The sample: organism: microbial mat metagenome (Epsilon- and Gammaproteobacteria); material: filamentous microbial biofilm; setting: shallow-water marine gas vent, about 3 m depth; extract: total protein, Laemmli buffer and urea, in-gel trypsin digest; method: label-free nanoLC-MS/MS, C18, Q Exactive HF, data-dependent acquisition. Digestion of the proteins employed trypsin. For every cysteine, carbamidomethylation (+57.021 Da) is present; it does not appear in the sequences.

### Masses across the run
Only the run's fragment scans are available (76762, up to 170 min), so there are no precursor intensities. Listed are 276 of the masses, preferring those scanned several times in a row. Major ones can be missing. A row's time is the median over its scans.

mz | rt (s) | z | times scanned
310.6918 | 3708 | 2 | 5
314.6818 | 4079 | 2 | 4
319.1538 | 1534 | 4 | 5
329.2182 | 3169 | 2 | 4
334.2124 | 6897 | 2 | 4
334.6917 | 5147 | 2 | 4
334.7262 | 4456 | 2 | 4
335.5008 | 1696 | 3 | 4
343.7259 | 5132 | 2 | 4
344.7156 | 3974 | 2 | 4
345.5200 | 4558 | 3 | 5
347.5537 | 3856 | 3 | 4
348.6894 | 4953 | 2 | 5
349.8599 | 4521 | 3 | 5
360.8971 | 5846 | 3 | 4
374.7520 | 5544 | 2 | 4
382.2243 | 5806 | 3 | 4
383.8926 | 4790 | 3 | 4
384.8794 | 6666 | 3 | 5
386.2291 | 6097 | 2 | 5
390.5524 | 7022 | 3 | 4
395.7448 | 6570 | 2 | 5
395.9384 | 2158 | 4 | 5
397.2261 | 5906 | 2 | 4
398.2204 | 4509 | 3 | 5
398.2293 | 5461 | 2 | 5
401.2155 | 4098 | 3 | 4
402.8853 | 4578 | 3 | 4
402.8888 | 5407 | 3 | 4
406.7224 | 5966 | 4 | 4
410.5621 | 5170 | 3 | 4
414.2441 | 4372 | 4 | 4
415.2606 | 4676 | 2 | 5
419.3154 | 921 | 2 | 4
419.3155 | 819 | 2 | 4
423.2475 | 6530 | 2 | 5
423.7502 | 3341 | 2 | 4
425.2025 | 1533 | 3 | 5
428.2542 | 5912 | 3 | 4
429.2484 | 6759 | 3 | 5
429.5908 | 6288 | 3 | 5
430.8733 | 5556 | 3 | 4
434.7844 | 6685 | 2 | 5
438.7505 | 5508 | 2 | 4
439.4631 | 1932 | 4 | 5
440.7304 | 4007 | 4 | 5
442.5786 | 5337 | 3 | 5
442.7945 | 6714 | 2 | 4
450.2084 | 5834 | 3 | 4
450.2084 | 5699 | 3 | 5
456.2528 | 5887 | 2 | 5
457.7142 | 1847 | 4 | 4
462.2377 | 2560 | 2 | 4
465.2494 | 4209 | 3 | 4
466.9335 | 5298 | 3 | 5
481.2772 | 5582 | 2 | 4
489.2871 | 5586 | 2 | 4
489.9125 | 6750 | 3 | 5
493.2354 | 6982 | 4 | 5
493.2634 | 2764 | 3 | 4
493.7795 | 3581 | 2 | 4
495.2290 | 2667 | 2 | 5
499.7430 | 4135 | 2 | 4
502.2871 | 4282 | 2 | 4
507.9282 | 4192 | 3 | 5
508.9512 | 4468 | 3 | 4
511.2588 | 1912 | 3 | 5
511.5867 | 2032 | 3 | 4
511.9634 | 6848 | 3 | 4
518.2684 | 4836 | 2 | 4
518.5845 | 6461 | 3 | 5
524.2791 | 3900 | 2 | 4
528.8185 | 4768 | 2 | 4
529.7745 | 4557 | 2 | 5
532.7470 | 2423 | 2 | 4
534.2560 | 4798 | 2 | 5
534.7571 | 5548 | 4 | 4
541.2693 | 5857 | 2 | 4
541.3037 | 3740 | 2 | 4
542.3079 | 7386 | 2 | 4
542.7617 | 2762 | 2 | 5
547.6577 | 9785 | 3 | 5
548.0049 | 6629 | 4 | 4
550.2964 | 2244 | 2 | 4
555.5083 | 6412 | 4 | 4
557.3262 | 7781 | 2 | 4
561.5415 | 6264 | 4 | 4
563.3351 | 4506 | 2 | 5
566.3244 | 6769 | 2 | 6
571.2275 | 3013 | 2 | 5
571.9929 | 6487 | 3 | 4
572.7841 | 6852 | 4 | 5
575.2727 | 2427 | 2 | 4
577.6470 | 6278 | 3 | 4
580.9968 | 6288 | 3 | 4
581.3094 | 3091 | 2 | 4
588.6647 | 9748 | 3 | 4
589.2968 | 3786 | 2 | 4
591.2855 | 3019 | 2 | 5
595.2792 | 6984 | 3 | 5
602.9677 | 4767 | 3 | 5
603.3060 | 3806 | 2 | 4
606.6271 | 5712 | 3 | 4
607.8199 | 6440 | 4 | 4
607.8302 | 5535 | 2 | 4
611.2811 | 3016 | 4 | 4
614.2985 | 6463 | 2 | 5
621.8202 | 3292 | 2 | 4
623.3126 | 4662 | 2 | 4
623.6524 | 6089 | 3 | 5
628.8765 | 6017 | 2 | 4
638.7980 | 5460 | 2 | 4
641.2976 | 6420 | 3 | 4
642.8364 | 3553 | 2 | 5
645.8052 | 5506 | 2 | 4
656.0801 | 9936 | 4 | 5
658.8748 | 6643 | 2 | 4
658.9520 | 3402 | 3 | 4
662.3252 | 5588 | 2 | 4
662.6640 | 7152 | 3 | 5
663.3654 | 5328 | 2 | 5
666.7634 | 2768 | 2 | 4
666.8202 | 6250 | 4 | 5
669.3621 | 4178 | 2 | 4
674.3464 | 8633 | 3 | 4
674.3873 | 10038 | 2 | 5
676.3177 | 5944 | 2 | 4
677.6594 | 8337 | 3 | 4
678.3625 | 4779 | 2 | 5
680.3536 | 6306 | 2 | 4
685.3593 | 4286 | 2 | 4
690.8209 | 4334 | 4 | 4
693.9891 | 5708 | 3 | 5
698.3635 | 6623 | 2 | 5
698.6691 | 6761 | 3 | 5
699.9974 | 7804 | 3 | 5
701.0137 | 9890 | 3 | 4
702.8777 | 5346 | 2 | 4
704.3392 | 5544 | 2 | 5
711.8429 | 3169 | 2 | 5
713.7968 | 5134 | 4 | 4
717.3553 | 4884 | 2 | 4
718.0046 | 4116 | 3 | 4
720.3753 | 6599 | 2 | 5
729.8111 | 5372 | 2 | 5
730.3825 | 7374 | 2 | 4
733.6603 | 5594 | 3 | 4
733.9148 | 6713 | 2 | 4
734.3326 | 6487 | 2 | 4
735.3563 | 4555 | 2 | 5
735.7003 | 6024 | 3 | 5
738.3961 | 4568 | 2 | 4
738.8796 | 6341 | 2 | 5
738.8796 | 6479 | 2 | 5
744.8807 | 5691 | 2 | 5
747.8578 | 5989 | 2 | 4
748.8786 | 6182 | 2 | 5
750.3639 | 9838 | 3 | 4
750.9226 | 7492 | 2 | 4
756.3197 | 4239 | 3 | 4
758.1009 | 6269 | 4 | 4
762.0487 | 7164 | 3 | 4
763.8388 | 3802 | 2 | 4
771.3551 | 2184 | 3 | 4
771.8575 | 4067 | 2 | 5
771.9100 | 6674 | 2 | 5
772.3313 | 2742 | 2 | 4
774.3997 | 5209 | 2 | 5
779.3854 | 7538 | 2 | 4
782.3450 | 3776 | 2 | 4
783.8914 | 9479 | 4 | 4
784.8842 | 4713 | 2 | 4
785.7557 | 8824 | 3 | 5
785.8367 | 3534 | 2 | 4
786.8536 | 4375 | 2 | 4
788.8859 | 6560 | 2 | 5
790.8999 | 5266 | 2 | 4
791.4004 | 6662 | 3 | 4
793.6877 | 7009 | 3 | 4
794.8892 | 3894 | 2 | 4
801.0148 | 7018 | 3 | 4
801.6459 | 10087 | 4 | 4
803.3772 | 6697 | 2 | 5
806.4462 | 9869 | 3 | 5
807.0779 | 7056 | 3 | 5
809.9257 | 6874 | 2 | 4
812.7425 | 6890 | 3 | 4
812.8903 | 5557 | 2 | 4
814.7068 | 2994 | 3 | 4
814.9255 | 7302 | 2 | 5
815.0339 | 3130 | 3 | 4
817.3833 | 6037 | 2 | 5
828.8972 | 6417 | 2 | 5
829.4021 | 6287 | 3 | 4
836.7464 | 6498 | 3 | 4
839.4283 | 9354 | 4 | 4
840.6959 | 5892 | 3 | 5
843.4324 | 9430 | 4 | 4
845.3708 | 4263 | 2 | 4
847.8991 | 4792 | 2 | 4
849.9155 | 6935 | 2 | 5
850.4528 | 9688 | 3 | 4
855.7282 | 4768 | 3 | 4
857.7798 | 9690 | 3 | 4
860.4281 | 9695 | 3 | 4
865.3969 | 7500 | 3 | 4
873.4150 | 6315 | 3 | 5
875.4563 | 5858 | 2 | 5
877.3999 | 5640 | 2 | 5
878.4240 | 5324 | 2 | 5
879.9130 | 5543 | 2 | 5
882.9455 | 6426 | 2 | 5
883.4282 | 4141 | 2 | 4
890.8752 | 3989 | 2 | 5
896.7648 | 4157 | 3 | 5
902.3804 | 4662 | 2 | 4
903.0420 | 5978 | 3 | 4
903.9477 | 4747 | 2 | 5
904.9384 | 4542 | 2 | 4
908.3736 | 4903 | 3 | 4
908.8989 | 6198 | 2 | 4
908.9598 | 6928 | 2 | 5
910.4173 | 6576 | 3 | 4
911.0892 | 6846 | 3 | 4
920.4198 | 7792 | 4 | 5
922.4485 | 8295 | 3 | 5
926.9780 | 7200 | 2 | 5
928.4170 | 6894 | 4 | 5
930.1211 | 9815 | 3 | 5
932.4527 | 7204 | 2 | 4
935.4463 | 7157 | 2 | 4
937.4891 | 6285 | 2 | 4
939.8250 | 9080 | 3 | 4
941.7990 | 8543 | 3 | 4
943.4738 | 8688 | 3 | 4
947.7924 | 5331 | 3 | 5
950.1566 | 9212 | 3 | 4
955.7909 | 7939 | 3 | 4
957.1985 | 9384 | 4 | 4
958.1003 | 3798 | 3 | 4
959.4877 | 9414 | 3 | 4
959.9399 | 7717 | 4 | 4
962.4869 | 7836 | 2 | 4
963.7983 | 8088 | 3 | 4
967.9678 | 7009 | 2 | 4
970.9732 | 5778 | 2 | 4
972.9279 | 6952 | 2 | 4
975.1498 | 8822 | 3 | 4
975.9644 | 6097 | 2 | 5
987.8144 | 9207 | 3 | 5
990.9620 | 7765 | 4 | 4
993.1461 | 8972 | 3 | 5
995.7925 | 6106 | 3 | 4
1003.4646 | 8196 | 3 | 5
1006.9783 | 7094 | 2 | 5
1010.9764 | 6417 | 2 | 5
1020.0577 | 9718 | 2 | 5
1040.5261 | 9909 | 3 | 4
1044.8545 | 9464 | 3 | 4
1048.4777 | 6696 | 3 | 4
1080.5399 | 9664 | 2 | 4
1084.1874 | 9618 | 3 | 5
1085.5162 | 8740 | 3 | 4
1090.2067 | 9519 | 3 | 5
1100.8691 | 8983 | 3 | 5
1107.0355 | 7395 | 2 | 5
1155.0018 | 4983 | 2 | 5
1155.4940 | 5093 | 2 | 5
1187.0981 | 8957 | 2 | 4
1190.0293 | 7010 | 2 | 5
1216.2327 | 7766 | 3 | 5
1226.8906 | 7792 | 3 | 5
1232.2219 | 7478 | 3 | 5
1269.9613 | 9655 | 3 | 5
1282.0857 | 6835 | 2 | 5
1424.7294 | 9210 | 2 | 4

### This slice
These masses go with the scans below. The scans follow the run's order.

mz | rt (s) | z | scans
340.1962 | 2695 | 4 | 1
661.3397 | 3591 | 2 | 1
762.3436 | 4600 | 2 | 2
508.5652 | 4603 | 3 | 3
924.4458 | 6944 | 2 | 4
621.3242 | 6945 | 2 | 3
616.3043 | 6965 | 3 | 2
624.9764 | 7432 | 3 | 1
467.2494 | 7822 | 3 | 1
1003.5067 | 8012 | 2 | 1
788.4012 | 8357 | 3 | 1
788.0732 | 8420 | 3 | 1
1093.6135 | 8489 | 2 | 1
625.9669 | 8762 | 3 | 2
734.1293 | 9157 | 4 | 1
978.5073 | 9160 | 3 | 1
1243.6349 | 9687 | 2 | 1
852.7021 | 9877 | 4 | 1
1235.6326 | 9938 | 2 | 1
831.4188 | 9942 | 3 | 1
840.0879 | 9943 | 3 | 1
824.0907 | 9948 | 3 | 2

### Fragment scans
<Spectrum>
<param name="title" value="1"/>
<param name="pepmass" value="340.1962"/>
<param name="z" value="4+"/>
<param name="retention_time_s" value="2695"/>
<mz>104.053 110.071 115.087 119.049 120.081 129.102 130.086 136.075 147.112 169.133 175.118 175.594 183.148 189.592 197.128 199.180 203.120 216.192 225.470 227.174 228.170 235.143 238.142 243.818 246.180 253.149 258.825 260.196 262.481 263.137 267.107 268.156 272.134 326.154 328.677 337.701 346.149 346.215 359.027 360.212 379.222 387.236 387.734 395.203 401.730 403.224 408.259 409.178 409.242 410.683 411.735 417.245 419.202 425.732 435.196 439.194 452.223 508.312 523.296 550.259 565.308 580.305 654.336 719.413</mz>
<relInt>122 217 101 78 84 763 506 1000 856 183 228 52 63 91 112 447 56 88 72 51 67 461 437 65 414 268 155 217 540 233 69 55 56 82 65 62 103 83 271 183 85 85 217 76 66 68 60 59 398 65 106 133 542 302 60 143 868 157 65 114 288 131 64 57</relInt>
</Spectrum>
ID: KEHKPVMVYVK
Match confidence: very strong
Runners-up: none close
Annotation: immonium M 104.053, immonium H 110.071, y1-H2O 129.102, y1-NH3 130.086, immonium Y 136.075, y1 147.112, b3-NH3²⁺ 189.592, y2-H2O 228.170, y2 246.180, b4-H2O²⁺ 253.149, b6²⁺ 360.212, b3 395.203, y3 409.242, b7²⁺ 425.732, y4 508.312, b4 523.296, b6 719.413

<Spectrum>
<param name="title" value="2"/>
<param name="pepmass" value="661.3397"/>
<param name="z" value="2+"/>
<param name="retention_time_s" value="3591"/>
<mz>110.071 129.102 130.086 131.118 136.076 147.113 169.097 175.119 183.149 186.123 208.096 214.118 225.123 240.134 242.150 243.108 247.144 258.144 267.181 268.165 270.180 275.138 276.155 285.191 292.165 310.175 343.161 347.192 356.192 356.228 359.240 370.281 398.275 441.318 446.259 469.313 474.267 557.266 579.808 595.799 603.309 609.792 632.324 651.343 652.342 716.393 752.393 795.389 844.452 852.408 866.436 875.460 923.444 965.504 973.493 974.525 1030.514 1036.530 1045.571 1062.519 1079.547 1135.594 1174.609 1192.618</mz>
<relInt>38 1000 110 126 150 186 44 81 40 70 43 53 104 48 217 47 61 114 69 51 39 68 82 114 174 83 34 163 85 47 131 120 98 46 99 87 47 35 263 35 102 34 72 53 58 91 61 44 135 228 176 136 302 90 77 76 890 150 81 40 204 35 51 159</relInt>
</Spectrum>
ID: YKGEQIEDIAR
Match confidence: very strong
Runners-up: none close
Annotation: immonium Y 136.076, y1 175.119, b2-NH3 275.138, b2 292.165, y3 359.240, y4 474.267, y10²⁺ 579.808, y5 603.309, y6 716.393, y7 844.452, y8 973.493, y9 1030.514

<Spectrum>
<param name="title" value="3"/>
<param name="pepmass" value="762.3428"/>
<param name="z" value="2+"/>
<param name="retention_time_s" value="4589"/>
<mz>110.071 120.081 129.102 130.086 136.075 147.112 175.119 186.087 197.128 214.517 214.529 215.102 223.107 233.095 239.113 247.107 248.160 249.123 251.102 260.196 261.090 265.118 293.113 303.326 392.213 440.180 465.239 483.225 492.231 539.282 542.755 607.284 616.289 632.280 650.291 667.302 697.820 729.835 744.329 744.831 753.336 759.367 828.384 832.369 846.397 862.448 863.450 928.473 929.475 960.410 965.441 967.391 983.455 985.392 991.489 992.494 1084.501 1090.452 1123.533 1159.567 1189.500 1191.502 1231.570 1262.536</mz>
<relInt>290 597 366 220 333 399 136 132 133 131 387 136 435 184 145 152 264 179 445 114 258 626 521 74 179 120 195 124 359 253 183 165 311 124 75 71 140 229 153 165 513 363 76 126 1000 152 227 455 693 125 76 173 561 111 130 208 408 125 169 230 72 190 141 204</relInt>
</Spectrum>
ID: EYFTHSGYFGSTK
Match confidence: very strong
Runners-up: none close
Annotation: immonium H 110.071, immonium F 120.081, y1-H2O 129.102, y1-NH3 130.086, immonium Y 136.075, y1 147.112, TH internal 239.113, y2 248.160, FT internal 249.123, a2 265.118, b2 293.113, y4 392.213, b3 440.180, y9-H2O²⁺ 483.225, y9²⁺ 492.231, y5 539.282, y10²⁺ 542.755, y11-H2O²⁺ 607.284, y11²⁺ 616.289, y12²⁺ 697.820, p-H2O²⁺ 753.336, y7 759.367, y8-H2O 828.384, y8 846.397, y9-H2O 965.441, b8-H2O 967.391, y9 983.455, y10 1084.501, b10 1189.500, y11 1231.570

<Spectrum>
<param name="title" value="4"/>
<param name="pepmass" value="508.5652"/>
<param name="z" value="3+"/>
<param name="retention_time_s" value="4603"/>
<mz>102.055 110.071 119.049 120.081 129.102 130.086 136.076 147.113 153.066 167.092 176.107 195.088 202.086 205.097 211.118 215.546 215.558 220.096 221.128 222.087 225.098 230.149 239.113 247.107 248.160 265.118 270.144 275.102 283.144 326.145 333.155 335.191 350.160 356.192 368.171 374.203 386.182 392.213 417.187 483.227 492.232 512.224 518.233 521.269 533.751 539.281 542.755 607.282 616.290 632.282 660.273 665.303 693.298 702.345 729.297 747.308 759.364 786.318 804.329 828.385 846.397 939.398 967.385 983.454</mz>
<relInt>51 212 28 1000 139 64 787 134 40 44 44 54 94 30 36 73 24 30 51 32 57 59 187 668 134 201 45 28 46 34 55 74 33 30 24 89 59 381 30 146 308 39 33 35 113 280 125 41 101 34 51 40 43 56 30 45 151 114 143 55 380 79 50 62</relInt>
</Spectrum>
The same neutral mass as scan 3, at another charge and at about the same time. Recurring here: scan 3's y4, y5, y7, y8, y9, y9²⁺, y10²⁺ and y11²⁺.
ID: EYFTHSGYFGSTK
Match confidence: very strong
Runners-up: none close
Annotation: a1 102.055, immonium H 110.071, immonium F 120.081, y1-H2O 129.102, y1-NH3 130.086, immonium Y 136.076, y1 147.113, FG internal 205.097, TH-CO internal 211.118, HS internal 225.098, y2-H2O 230.149, TH internal 239.113, y2 248.160, a2 265.118, y5²⁺ 270.144, b2-H2O 275.102, THS internal 326.145, y3 335.191, FTH-H2O internal 368.171, y4-H2O 374.203, FTH internal 386.182, y4 392.213, y9-H2O²⁺ 483.227, y9²⁺ 492.232, y5-H2O 521.269, y10-H2O²⁺ 533.751, y5 539.281, y10²⁺ 542.755, y11-H2O²⁺ 607.282, y11²⁺ 616.290, b5-H2O 660.273, y6 702.345, b6-H2O 747.308, y7 759.364, b7-H2O 804.329, y8-H2O 828.385, y8 846.397, b8-H2O 967.385, y9 983.454

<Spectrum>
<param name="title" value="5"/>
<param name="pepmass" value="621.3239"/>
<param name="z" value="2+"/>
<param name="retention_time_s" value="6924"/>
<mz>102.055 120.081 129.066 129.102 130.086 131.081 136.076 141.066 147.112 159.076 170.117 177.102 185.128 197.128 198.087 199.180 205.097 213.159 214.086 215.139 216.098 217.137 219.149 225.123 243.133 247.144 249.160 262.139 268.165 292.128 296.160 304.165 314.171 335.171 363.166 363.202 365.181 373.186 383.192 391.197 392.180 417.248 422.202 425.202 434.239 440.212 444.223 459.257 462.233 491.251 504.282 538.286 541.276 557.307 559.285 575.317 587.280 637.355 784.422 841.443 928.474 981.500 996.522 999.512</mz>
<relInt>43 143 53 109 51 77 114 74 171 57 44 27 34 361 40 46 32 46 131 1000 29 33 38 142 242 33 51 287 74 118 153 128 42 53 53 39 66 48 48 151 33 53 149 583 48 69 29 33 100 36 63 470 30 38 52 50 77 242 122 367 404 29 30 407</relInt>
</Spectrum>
ID: ELASGFVIYDK
Match confidence: very strong
Runners-up: none close
Annotation: a1 102.055, immonium F 120.081, y1-H2O 129.102, y1-NH3 130.086, AS-CO internal 131.081, immonium Y 136.076, AS-H2O internal 141.066, y1 147.112, AS internal 159.076, GF-CO internal 177.102, LA internal 185.128, ASG-H2O internal 198.087, GF internal 205.097, VI internal 213.159, a2 215.139, ASG internal 216.098, FV-CO internal 219.149, b2-H2O 225.123, b2 243.133, FV internal 247.144, y2 262.139, SGF internal 292.128, b3-H2O 296.160, GFV internal 304.165, b3 314.171, ASGF internal 363.166, b4-H2O 383.192, SGFV internal 391.197, IYD internal 392.180, GFVI internal 417.248, y3 425.202, b5-H2O 440.212, y9-H2O²⁺ 491.251, y4 538.286, b6-H2O 587.280, y5 637.355, y6 784.422, y7 841.443, y8 928.474, y9-H2O 981.500, y9 999.512

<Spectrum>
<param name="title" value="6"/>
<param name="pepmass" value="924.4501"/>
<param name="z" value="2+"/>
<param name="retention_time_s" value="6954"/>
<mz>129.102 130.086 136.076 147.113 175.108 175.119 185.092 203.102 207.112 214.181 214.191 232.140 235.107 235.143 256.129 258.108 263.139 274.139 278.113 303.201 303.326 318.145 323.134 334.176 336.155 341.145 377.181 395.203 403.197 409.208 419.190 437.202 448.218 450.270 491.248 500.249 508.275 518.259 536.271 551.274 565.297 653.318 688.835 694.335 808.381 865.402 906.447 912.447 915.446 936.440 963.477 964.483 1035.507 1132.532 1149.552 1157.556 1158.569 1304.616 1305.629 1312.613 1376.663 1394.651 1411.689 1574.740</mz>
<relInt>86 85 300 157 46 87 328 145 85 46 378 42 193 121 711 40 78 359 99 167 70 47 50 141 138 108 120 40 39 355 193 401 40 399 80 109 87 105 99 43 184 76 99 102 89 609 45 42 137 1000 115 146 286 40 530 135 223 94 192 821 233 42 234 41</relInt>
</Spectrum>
ID: EGATIAFGHGFNIHYGR picked at isotope +1
Match confidence: moderate
Runners-up: none close
Annotation: immonium Y 136.076, y1 175.119, y2 232.140, b3 258.108, b4-H2O 341.145, y3 395.203, b15²⁺ 808.381, y7 906.447, p-NH3²⁺ 915.446, y8 963.477, y8+i 964.483, y10 1157.556, y10+i 1158.569, y11 1304.616, y11+i 1305.629

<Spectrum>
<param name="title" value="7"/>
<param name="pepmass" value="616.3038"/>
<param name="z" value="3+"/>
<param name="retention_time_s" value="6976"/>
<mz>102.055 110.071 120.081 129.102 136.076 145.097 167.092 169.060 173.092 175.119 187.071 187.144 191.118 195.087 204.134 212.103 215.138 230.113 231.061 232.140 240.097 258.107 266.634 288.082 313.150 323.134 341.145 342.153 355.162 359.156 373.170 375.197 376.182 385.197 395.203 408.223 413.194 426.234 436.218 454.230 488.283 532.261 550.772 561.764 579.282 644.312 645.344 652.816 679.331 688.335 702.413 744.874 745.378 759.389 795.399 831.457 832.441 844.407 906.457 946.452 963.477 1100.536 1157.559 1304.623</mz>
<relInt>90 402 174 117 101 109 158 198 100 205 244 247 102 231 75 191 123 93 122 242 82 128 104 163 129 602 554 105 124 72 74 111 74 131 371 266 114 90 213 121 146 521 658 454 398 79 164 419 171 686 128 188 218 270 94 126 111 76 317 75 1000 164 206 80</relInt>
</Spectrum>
ID: EGATIAFGHGFNIHYGR
Match confidence: very strong
Runners-up: none close
Annotation: a1 102.055, immonium H 110.071, immonium F 120.081, immonium Y 136.076, AT-CO internal 145.097, GH-CO internal 167.092, b2-H2O 169.060, AT internal 173.092, y1 175.119, b2 187.071, TI-CO internal 187.144, GH internal 195.087, TI internal 215.138, a3 230.113, y2 232.140, b3-H2O 240.097, b3 258.107, y4²⁺ 266.634, b4-H2O 341.145, FGH internal 342.153, b4 359.156, y3 395.203, AFGH internal 413.194, b5-H2O 454.230, y4 532.261, y9²⁺ 550.772, y10²⁺ 579.282, y5 645.344, y11²⁺ 652.816, y12²⁺ 688.335, y13²⁺ 744.874, y13²⁺+i 745.378, y6 759.389, y14²⁺ 795.399, y7 906.457, y8-NH3 946.452, y8 963.477, y9 1100.536, y10 1157.559, y11 1304.623

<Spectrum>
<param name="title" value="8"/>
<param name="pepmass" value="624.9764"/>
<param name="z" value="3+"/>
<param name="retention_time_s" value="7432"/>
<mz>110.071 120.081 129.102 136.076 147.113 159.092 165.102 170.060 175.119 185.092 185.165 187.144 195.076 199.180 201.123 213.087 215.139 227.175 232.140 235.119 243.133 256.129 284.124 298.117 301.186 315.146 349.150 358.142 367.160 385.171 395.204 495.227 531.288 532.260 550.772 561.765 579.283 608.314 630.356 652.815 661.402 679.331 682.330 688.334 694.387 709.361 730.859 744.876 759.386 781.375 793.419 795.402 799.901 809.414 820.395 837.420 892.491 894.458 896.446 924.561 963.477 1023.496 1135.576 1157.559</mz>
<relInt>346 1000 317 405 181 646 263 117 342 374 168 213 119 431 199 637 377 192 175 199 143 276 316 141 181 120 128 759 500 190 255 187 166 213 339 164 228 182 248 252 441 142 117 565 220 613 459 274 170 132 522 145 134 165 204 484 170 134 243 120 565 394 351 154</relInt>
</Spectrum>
Relative to scan 7, this peptide measures about 26.02 Da heavier. The peaks in common include that scan's y8, y9²⁺, y10, y10²⁺, y11²⁺, y12²⁺, y13²⁺ and y14²⁺. Shifted by that mass: that scan's b2 to 213.087, b3 to 284.124, b4 to 385.171.
ID: [Delta:H(2)C(2)]-EGATIAFGHGFNIHYGR
Match confidence: strong
Runners-up: none close
Annotation: immonium H 110.071, immonium F 120.081, immonium Y 136.076, y1 175.119, a2 185.092, TI-CO internal 187.144, b2-H2O 195.076, b2 213.087, TI internal 215.139, y2 232.140, a3 256.129, b3 284.124, b4-H2O 367.160, b4 385.171, y3 395.204, y4 532.260, y9²⁺ 550.772, y10²⁺ 579.283, y11²⁺ 652.815, y12²⁺ 688.334, b14-H2O²⁺ 730.859, y13²⁺ 744.876, y6 759.386, y14²⁺ 795.402, y8 963.477, y10 1157.559

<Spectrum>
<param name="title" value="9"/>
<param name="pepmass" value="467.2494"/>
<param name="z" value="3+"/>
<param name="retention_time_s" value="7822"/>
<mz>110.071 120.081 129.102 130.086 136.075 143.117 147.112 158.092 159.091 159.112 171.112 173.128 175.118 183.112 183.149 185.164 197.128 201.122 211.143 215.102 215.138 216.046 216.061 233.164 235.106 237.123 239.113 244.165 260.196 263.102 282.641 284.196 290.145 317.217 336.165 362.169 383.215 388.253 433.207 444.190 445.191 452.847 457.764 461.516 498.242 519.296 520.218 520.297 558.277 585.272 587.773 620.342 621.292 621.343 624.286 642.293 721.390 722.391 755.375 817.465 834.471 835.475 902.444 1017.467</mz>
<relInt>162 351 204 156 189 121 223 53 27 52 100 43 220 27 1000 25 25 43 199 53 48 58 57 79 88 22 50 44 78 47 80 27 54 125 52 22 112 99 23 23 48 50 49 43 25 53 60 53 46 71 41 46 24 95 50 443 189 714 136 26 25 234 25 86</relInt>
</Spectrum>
ID: LGLVDFIGSDAHR
Match confidence: very strong
Runners-up: none close
Annotation: immonium H 110.071, immonium F 120.081, a2 143.117, y1-NH3 158.092, b2 171.112, y1 175.118, b3 284.196, VDF internal 362.169, y3 383.215, DFIG internal 433.207, y4 498.242, y5 585.272, y6-H2O 624.286, y6 642.293, y7 755.375, y8 902.444, y9 1017.467

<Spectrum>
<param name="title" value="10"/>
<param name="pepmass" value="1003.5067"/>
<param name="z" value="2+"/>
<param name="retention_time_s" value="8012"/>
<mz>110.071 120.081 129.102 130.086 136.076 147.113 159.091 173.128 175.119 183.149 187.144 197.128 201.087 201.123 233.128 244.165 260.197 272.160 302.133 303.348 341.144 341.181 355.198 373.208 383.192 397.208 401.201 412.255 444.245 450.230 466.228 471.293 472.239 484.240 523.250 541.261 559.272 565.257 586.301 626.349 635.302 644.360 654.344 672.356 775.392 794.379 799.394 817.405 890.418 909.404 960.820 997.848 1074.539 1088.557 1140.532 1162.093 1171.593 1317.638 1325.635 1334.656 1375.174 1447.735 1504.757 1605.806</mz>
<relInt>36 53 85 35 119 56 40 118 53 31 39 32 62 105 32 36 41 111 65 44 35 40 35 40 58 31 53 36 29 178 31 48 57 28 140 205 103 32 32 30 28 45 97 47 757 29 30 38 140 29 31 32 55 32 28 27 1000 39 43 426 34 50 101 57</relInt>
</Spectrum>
ID: SIAETGIYPAIDPLDSTSR
Match confidence: very strong
Runners-up: none close
Annotation: immonium Y 136.076, a2 173.128, y1 175.119, AE internal 201.087, b2 201.123, a3 244.165, b3 272.160, AET internal 302.133, a4 373.208, b4-H2O 383.192, PAID internal 397.208, b4 401.201, y4 450.230, b5-H2O 484.240, b6-H2O 541.261, b6 559.272, y5 565.257, y11²⁺ 586.301, a7 644.360, b7-H2O 654.344, b7 672.356, y7 775.392, b8-H2O 817.405, y8 890.418, y10 1074.539, y11 1171.593, y12-NH3 1317.638, y12 1334.656, y13 1447.735, y14 1504.757, y15 1605.806

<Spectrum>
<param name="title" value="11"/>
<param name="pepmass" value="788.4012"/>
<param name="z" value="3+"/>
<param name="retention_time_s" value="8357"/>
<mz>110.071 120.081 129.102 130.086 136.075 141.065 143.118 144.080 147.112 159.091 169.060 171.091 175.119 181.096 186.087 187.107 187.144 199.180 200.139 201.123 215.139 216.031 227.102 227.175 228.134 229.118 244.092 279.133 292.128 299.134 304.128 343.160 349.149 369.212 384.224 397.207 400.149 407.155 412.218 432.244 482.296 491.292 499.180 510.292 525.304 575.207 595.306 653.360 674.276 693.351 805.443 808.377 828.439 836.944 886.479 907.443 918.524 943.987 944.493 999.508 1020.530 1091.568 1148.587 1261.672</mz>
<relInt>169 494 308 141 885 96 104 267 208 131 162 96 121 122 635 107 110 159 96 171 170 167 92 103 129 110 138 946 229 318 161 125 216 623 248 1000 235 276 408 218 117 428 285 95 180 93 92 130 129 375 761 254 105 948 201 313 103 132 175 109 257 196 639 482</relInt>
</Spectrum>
ID: ANYQDVPSNIIGAIVDSN[Deamidated]STRK
Match confidence: very strong
Runners-up: none close
Annotation: y1-H2O 129.102, y1-NH3 130.086, immonium Y 136.075, y1 147.112, b2-NH3 169.060, b2 186.087, II-CO internal 199.180, NI-CO internal 200.139, II internal 227.175, NI internal 228.134, QD internal 244.092, YQ internal 292.128, PSN internal 299.134, QDV internal 343.160, b3 349.149, YQD internal 407.155, PSNI internal 412.218, y4 491.292, PSNII internal 525.304, b5-NH3 575.207, b6-NH3 674.276, y6 693.351, y7 808.377, y16-NH3²⁺ 828.439, y16²⁺ 836.944, y17²⁺ 886.479, y8 907.443, y18²⁺ 943.987, y18²⁺+i 944.493, y19-NH3²⁺ 999.508, y9 1020.530, y10 1091.568, y11 1148.587, y12 1261.672

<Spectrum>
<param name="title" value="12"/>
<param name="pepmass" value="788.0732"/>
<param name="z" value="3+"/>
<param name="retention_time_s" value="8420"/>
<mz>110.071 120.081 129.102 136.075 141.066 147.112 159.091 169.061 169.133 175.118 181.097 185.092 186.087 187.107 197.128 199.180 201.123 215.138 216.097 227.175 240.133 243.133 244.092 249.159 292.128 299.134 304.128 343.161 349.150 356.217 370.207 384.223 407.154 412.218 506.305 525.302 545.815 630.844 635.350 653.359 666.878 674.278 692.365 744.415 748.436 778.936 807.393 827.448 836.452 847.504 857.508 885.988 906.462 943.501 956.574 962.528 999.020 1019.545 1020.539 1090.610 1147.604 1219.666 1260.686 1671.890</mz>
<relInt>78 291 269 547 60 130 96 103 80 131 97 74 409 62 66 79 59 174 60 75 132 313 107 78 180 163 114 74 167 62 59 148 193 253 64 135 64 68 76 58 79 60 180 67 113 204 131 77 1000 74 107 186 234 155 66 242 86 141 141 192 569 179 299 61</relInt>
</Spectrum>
Compared with scan 11, this peptide measures about 0.98 Da lighter. Shared peaks include scan 11's b2, b3 and y1. Moved by the same mass: that scan's y6 to 692.365, y7 to 807.393, y8 to 906.462, y9 to 1019.545, y11 to 1147.604.
ID: ANYQDVPSNIIGAIVDSNSTRK
Match confidence: very strong
Runners-up: none close
Annotation: y1-H2O 129.102, immonium Y 136.075, y1 147.112, b2-NH3 169.061, VP-CO internal 169.133, PS internal 185.092, b2 186.087, VP internal 197.128, II-CO internal 199.180, QD-CO internal 216.097, II internal 227.175, QD internal 244.092, YQ internal 292.128, PSN internal 299.134, QDV internal 343.161, b3 349.150, YQD internal 407.154, PSNI internal 412.218, PSNII internal 525.302, y12²⁺ 630.844, b6-NH3 674.278, y6 692.365, y14²⁺ 744.415, y7 807.393, y16-H2O²⁺ 827.448, y16²⁺ 836.452, y17²⁺ 885.988, y8 906.462, y18²⁺ 943.501, y19-NH3²⁺ 999.020, y9 1019.545, y9+i 1020.539, y11 1147.604, y12 1260.686, y16 1671.890

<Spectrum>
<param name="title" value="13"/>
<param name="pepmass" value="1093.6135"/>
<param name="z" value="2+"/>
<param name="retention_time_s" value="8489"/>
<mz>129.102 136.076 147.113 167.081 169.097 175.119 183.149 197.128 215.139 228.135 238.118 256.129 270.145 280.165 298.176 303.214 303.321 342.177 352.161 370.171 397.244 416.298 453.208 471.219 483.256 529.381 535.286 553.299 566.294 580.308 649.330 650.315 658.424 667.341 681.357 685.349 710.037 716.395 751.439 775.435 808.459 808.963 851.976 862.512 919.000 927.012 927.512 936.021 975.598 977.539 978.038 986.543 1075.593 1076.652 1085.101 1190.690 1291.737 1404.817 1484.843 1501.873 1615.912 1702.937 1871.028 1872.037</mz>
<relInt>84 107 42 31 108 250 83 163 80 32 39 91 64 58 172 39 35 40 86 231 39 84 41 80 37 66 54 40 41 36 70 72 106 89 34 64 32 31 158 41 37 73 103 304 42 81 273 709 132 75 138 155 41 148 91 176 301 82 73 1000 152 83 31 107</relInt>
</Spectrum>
ID: ITTPASNPITNTIGFEILKR
Match confidence: very strong
Runners-up: none close
Annotation: PA internal 169.097, y1 175.119, b2-H2O 197.128, b2 215.139, PAS-H2O internal 238.118, PAS internal 256.129, TPA internal 270.145, b3-H2O 298.176, y2 303.214, PASN internal 370.171, y3 416.298, y4 529.381, b6-H2O 553.299, PASNPI internal 580.308, y5 658.424, b7-H2O 667.341, b7 685.349, y13²⁺ 751.439, y14²⁺ 808.459, y15²⁺ 851.976, y7 862.512, y17-H2O²⁺ 927.012, y17-NH3²⁺ 927.512, y17²⁺ 936.021, y8 975.598, y18-H2O²⁺ 977.539, y18-NH3²⁺ 978.038, y18²⁺ 986.543, y9 1076.652, p-NH3²⁺ 1085.101, y10 1190.690, y11 1291.737, y12 1404.817, y13-NH3 1484.843, y13 1501.873, y14 1615.912, y15 1702.937, y17 1871.028

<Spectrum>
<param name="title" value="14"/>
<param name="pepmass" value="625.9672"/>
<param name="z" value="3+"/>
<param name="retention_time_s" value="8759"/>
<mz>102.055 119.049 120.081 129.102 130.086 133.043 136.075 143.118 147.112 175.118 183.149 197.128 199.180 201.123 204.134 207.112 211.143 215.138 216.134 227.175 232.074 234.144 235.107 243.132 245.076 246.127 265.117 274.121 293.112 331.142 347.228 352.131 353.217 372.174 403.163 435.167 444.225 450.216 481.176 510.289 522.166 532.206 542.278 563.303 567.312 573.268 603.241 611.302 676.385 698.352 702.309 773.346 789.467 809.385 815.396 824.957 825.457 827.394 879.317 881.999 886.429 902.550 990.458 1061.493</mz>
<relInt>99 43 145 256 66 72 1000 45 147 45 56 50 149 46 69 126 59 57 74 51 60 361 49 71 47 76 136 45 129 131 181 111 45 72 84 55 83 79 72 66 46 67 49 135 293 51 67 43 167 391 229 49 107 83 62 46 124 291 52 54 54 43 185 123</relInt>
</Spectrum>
ID: VACIEEIAYEMGYISK
Match confidence: weak
Runners-up: VACLEEIAYEMGYISK (weak)
Annotation (top candidate): immonium E 102.055, y1-H2O 129.102, y1-NH3 130.086, immonium C(cam) 133.043, immonium Y 136.075, a2 143.118, y1 147.112, IS internal 201.123, AY-CO internal 207.112, IE-CO internal 215.138, y2-H2O 216.134, AC internal 232.074, y2 234.144, AY internal 235.107, IE internal 243.132, CI-CO internal 246.127, YE-CO internal 265.117, CI internal 274.121, YE internal 293.112, b3 331.142, y3 347.228, MGY internal 352.131, IEE internal 372.174, CIE internal 403.163, b4 444.225, YEMG internal 481.176, y4 510.289, CIEE internal 532.206, y5 567.312, b5 573.268, y6 698.352, b6 702.309, y7-H2O 809.385, b7 815.396, y7 827.394, b8 886.429, y8 990.458, y9 1061.493

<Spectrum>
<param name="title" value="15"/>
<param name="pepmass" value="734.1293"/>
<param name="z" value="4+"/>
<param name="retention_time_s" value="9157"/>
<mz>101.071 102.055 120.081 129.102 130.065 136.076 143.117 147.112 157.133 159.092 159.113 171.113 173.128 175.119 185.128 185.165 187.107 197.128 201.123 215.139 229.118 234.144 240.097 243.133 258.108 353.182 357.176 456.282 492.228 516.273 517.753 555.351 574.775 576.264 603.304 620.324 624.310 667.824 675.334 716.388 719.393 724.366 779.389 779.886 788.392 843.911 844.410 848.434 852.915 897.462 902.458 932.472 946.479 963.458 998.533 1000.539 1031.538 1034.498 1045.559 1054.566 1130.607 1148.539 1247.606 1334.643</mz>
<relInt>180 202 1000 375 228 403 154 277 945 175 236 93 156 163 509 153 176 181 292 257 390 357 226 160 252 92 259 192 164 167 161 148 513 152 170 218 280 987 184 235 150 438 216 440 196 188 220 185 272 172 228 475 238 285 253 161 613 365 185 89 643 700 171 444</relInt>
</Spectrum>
ID: ALFDEVKEVVVEQLSVNADEVKEESK
Match confidence: very strong
Runners-up: none close
Annotation: immonium Q 101.071, immonium E 102.055, immonium F 120.081, y1-H2O 129.102, y1 147.112, a2 157.133, SV-CO internal 159.113, LS-CO internal 173.128, b2 185.128, SV internal 187.107, LS internal 201.123, EV internal 229.118, y2 234.144, EQ-H2O internal 240.097, EQ internal 258.108, VEQ internal 357.176, VKEV internal 456.282, y4 492.228, b9²⁺ 516.273, y9²⁺ 517.753, y10²⁺ 574.775, b5 576.264, y5 620.324, y11²⁺ 624.310, y12²⁺ 667.824, b6 675.334, y6 719.393, y13²⁺ 724.366, y14-H2O²⁺ 779.389, y14-NH3²⁺ 779.886, y14²⁺ 788.392, y15-H2O²⁺ 843.911, y15-NH3²⁺ 844.410, y7 848.434, y15²⁺ 852.915, y16²⁺ 902.458, b8 932.472, y8 963.458, b9 1031.538, y9 1034.498, b10 1130.607, y10 1148.539, y11 1247.606, y12 1334.643

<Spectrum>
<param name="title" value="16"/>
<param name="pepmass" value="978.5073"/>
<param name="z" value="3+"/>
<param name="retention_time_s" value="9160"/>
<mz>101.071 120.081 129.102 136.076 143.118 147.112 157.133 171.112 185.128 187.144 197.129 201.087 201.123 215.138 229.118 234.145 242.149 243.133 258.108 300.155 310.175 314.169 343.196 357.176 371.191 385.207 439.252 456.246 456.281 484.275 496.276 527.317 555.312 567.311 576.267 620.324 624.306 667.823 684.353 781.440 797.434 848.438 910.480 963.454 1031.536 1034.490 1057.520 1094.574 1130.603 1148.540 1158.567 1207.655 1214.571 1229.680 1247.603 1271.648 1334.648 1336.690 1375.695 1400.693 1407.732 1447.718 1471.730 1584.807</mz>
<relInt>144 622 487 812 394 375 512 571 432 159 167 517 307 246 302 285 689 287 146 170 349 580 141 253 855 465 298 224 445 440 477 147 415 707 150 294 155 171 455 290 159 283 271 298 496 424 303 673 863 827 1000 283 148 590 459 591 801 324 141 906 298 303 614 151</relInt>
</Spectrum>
Same neutral mass as scan 15, at another charge and at about the same time. The peaks in common include that scan's y7, y8, y9, y10, y11, y11²⁺, y12 and y12²⁺.
ID: ALFDEVKEVVVEQLSVNADEVKEESK
Match confidence: very strong
Runners-up: none close
Annotation: immonium Q 101.071, immonium F 120.081, y1-H2O 129.102, y1 147.112, a2 157.133, b2 185.128, y2 234.145, VEQ internal 357.176, EQL internal 371.191, VVEQ internal 456.246, VKEV internal 456.281, b5 576.267, y5 620.324, y11²⁺ 624.306, y12²⁺ 667.823, y7 848.438, y8 963.454, b9 1031.536, y9 1034.490, y19-NH3²⁺ 1057.520, b10 1130.603, y10 1148.540, b11 1229.680, y11 1247.603, y12 1334.648, y13 1447.718

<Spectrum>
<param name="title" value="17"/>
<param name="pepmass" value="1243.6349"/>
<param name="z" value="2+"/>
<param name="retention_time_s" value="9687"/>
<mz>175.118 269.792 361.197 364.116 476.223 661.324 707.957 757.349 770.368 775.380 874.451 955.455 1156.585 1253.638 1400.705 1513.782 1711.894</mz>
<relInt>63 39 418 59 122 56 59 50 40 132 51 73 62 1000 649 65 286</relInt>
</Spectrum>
ID: ALLTM[Oxidation]DNPTIFPGPQVLWDWR
Match confidence: very strong
Runners-up: none close
Annotation: y1 175.118, y2 361.197, TM[Oxidation]D internal 364.116, y3 476.223, b6 661.324, b7-H2O 757.349, y6 874.451, b9-H2O 955.455, y9 1156.585, y10 1253.638, y11 1400.705, y12 1513.782

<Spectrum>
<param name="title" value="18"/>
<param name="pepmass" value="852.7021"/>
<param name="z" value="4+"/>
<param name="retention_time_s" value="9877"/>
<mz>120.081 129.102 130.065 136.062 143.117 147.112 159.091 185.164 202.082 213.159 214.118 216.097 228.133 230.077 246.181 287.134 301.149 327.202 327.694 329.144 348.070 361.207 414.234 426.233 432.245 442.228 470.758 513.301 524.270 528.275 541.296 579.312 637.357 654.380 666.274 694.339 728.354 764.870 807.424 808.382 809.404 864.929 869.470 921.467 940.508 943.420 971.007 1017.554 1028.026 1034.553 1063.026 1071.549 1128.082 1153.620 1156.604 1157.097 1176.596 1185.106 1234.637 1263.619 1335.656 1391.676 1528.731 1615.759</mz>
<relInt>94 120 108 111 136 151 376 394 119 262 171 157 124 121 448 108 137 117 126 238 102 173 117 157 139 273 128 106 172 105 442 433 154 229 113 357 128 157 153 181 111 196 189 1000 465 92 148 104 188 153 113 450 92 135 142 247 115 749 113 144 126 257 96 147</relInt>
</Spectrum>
ID: LVDNVLSQAVGGISNVILSHGANDINLDFADVK
Match confidence: very strong
Runners-up: none close
Annotation: immonium F 120.081, y1-H2O 129.102, y1 147.112, a2 185.164, SN internal 202.082, b2 213.159, NV internal 214.118, SQ internal 216.097, IN internal 228.133, DN internal 230.077, y2 246.181, SQA internal 287.134, SNV internal 301.149, NVL internal 327.202, VDN internal 329.144, y3 361.207, y4-H2O 414.234, y4 432.245, b4 442.228, a5 513.301, b5-NH3 524.270, b5 541.296, y5 579.312, b6-NH3 637.357, b6 654.380, y6 694.339, y14²⁺ 764.870, y7 807.424, y15²⁺ 808.382, y16²⁺ 864.929, b8 869.470, y8 921.467, b9 940.508, y18²⁺ 971.007, y19²⁺ 1028.026, y9 1034.553, y20-NH3²⁺ 1063.026, y20²⁺ 1071.549, y21²⁺ 1128.082, b12 1153.620, y22²⁺ 1156.604, y22²⁺+i 1157.097, y23-NH3²⁺ 1176.596, y23²⁺ 1185.106, y24²⁺ 1234.637, y11 1263.619, y13 1391.676, y14 1528.731, y15 1615.759

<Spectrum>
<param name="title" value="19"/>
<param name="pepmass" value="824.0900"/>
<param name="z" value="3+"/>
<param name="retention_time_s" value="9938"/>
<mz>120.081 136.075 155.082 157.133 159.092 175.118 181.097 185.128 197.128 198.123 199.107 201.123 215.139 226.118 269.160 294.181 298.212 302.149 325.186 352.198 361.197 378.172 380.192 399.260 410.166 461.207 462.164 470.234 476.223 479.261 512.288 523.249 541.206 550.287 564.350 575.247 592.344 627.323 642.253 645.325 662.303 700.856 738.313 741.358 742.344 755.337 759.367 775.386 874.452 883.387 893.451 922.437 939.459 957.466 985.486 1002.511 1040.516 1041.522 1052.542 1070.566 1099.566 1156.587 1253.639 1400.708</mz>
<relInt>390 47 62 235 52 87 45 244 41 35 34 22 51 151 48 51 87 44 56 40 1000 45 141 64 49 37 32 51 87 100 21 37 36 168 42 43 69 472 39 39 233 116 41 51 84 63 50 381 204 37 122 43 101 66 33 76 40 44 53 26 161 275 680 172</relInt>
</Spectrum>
Relative to scan 17, the neutral mass is about 16.01 Da lighter. Shared peaks include that scan's y1, y2, y3, y6, y9, y10 and y11. Moved by the same mass: that scan's b6 to 645.325.
ID: ALLTMDNPTIFPGPQVLWDWR
Match confidence: very strong
Runners-up: none close
Annotation: immonium F 120.081, PG internal 155.082, a2 157.133, immonium W 159.092, y1 175.118, PT-H2O internal 181.097, b2 185.128, LT-H2O internal 197.128, PQ-CO internal 198.123, PT internal 199.107, LT internal 215.139, PQ internal 226.118, b3 298.212, FPG internal 302.149, PQV internal 325.186, y2 361.197, PGPQ internal 380.192, b4 399.260, LTMD internal 461.207, TMDN internal 462.164, y3 476.223, PGPQV internal 479.261, b5-H2O 512.288, y8²⁺ 550.287, PGPQVL internal 592.344, y10²⁺ 627.323, b6 645.325, y4 662.303, y11²⁺ 700.856, b7-H2O 741.358, b7-NH3 742.344, b7 759.367, y5 775.386, y6 874.452, b9-H2O 939.459, b9 957.466, y7-NH3 985.486, y7 1002.511, b10-H2O 1052.542, y8 1099.566, y9 1156.587, y10 1253.639, y11 1400.708

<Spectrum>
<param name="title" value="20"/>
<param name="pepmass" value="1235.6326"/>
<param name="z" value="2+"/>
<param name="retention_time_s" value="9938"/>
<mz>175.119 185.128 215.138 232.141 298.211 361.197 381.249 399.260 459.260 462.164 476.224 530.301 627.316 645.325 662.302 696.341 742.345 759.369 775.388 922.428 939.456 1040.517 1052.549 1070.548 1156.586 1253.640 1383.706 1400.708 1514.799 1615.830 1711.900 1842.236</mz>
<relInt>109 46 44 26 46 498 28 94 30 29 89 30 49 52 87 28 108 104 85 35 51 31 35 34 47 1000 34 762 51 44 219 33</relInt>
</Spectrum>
The same neutral mass as scan 19, in a different charge state and at about the same time. Recurring here: that scan's y1, y2, y3, y4, y5, y9, y10 and y11.
ID: ALLTMDNPTIFPGPQVLWDWR
Match confidence: very strong
Runners-up: none close
Annotation: y1 175.119, b2 185.128, LT internal 215.138, b3 298.211, y2 361.197, b4-H2O 381.249, b4 399.260, LLTM internal 459.260, TMDN internal 462.164, y3 476.224, b5 530.301, b6 645.325, y4 662.302, b7-NH3 742.345, b7 759.369, y5 775.388, b9-H2O 939.456, b10-H2O 1052.549, b10 1070.548, y9 1156.586, y10 1253.640, y11 1400.708, y14 1711.900

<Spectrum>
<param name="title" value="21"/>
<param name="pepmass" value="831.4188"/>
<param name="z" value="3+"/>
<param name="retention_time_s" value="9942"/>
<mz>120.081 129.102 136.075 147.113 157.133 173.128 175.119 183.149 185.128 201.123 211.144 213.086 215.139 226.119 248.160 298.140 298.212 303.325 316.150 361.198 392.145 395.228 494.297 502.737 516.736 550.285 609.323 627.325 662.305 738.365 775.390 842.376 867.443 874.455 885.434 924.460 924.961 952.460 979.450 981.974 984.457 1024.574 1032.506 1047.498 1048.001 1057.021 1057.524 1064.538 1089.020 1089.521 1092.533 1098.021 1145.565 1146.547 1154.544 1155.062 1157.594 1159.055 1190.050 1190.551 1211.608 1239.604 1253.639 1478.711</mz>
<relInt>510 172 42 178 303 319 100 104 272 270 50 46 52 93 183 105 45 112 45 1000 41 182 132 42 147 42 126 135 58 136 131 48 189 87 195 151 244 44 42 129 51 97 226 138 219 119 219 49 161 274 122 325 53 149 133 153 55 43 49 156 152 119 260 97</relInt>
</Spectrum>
ID: not identified

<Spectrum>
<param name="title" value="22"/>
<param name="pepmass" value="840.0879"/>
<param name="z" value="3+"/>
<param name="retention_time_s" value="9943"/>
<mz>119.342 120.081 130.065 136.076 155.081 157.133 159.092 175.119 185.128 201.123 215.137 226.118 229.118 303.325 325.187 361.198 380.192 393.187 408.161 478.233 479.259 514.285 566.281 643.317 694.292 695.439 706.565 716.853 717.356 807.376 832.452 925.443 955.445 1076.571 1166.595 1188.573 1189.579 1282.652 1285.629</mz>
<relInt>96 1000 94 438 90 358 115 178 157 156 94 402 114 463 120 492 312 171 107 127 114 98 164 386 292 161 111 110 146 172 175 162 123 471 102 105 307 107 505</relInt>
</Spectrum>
ID: ALLTM[Oxidation]DNPTIFPGPQVLW[Dioxidation]DWR
Match confidence: very weak
Runners-up: ALLTM[Oxidation]DNPTIFPGPQVLWDW[Dioxidation]R (very weak)
Annotation (top candidate): immonium F 120.081, PG internal 155.081, a2 157.133, immonium W 159.092, y1 175.119, b2 185.128, LT internal 215.137, PQ internal 226.118, PQV internal 325.187, y2 361.198, PGPQ internal 380.192, PGPQV internal 479.259, y8²⁺ 566.281, y10²⁺ 643.317, y4 694.292, y11²⁺ 716.853, y11²⁺+i 717.356, y5 807.376, b9-H2O 955.445, y9 1188.573, y10 1285.629

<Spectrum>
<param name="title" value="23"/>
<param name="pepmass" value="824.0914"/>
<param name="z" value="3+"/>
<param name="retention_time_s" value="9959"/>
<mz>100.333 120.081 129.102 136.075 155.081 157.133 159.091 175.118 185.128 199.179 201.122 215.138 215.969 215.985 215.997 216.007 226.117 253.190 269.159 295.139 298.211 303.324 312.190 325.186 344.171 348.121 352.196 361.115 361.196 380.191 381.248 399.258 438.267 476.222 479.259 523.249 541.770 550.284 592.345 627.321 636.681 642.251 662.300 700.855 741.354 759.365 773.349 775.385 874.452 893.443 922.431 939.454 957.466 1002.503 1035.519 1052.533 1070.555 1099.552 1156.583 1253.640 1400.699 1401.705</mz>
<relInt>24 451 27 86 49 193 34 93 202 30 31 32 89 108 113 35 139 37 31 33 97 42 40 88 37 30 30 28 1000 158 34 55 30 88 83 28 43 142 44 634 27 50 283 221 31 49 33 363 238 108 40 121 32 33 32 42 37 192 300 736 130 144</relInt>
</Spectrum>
The same neutral mass as scan 20, in a different charge state and at about the same time. Recurring here: that scan's y1, y2, y3, y4, y5, y9, y10 and y11.
ID: ALLTMDNPTIFPGPQVLWDWR
Match confidence: very strong
Runners-up: none close
Annotation: immonium F 120.081, PG internal 155.081, a2 157.133, immonium W 159.091, y1 175.118, b2 185.128, LT internal 215.138, PQ internal 226.117, b3 298.211, PTI internal 312.190, PQV internal 325.186, y2-NH3 344.171, TMD internal 348.121, MDN internal 361.115, y2 361.196, PGPQ internal 380.191, b4-H2O 381.248, b4 399.258, PQVL internal 438.267, y3 476.222, PGPQV internal 479.259, y8-NH3²⁺ 541.770, y8²⁺ 550.284, PGPQVL internal 592.345, y10²⁺ 627.321, y4 662.300, y11²⁺ 700.855, b7-H2O 741.354, b7 759.365, y5 775.385, y6 874.452, b9-H2O 939.454, b9 957.466, y7 1002.503, b10-H2O 1052.533, b10 1070.555, y8 1099.552, y9 1156.583, y10 1253.640, y11 1400.699, y11+i 1401.705

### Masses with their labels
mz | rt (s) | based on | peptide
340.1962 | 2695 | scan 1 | KEHKPVMVYVK
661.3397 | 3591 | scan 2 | YKGEQIEDIAR
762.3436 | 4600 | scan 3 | EYFTHSGYFGSTK
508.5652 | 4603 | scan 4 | EYFTHSGYFGSTK
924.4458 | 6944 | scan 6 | EGATIAFGHGFNIHYGR picked at isotope +1 (uncertain)
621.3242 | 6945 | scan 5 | ELASGFVIYDK
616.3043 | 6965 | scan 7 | EGATIAFGHGFNIHYGR
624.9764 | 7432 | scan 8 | [Delta:H(2)C(2)]-EGATIAFGHGFNIHYGR
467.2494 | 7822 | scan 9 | LGLVDFIGSDAHR
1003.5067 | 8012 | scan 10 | SIAETGIYPAIDPLDSTSR
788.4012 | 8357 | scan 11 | ANYQDVPSNIIGAIVDSN[Deamidated]STRK
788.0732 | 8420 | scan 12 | ANYQDVPSNIIGAIVDSNSTRK
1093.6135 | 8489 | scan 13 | ITTPASNPITNTIGFEILKR
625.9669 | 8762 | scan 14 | VACIEEIAYEMGYISK (I or L uncertain)
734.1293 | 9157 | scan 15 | ALFDEVKEVVVEQLSVNADEVKEESK
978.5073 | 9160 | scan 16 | ALFDEVKEVVVEQLSVNADEVKEESK
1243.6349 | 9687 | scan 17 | ALLTM[Oxidation]DNPTIFPGPQVLWDWR
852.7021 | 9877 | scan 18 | LVDNVLSQAVGGISNVILSHGANDINLDFADVK
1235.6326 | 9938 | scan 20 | ALLTMDNPTIFPGPQVLWDWR
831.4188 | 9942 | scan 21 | not assigned
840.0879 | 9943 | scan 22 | ALLTM[Oxidation]DNPTIFPGPQVLW[Dioxidation]DWR (only a guess)
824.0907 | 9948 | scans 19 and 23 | ALLTMDNPTIFPGPQVLWDWR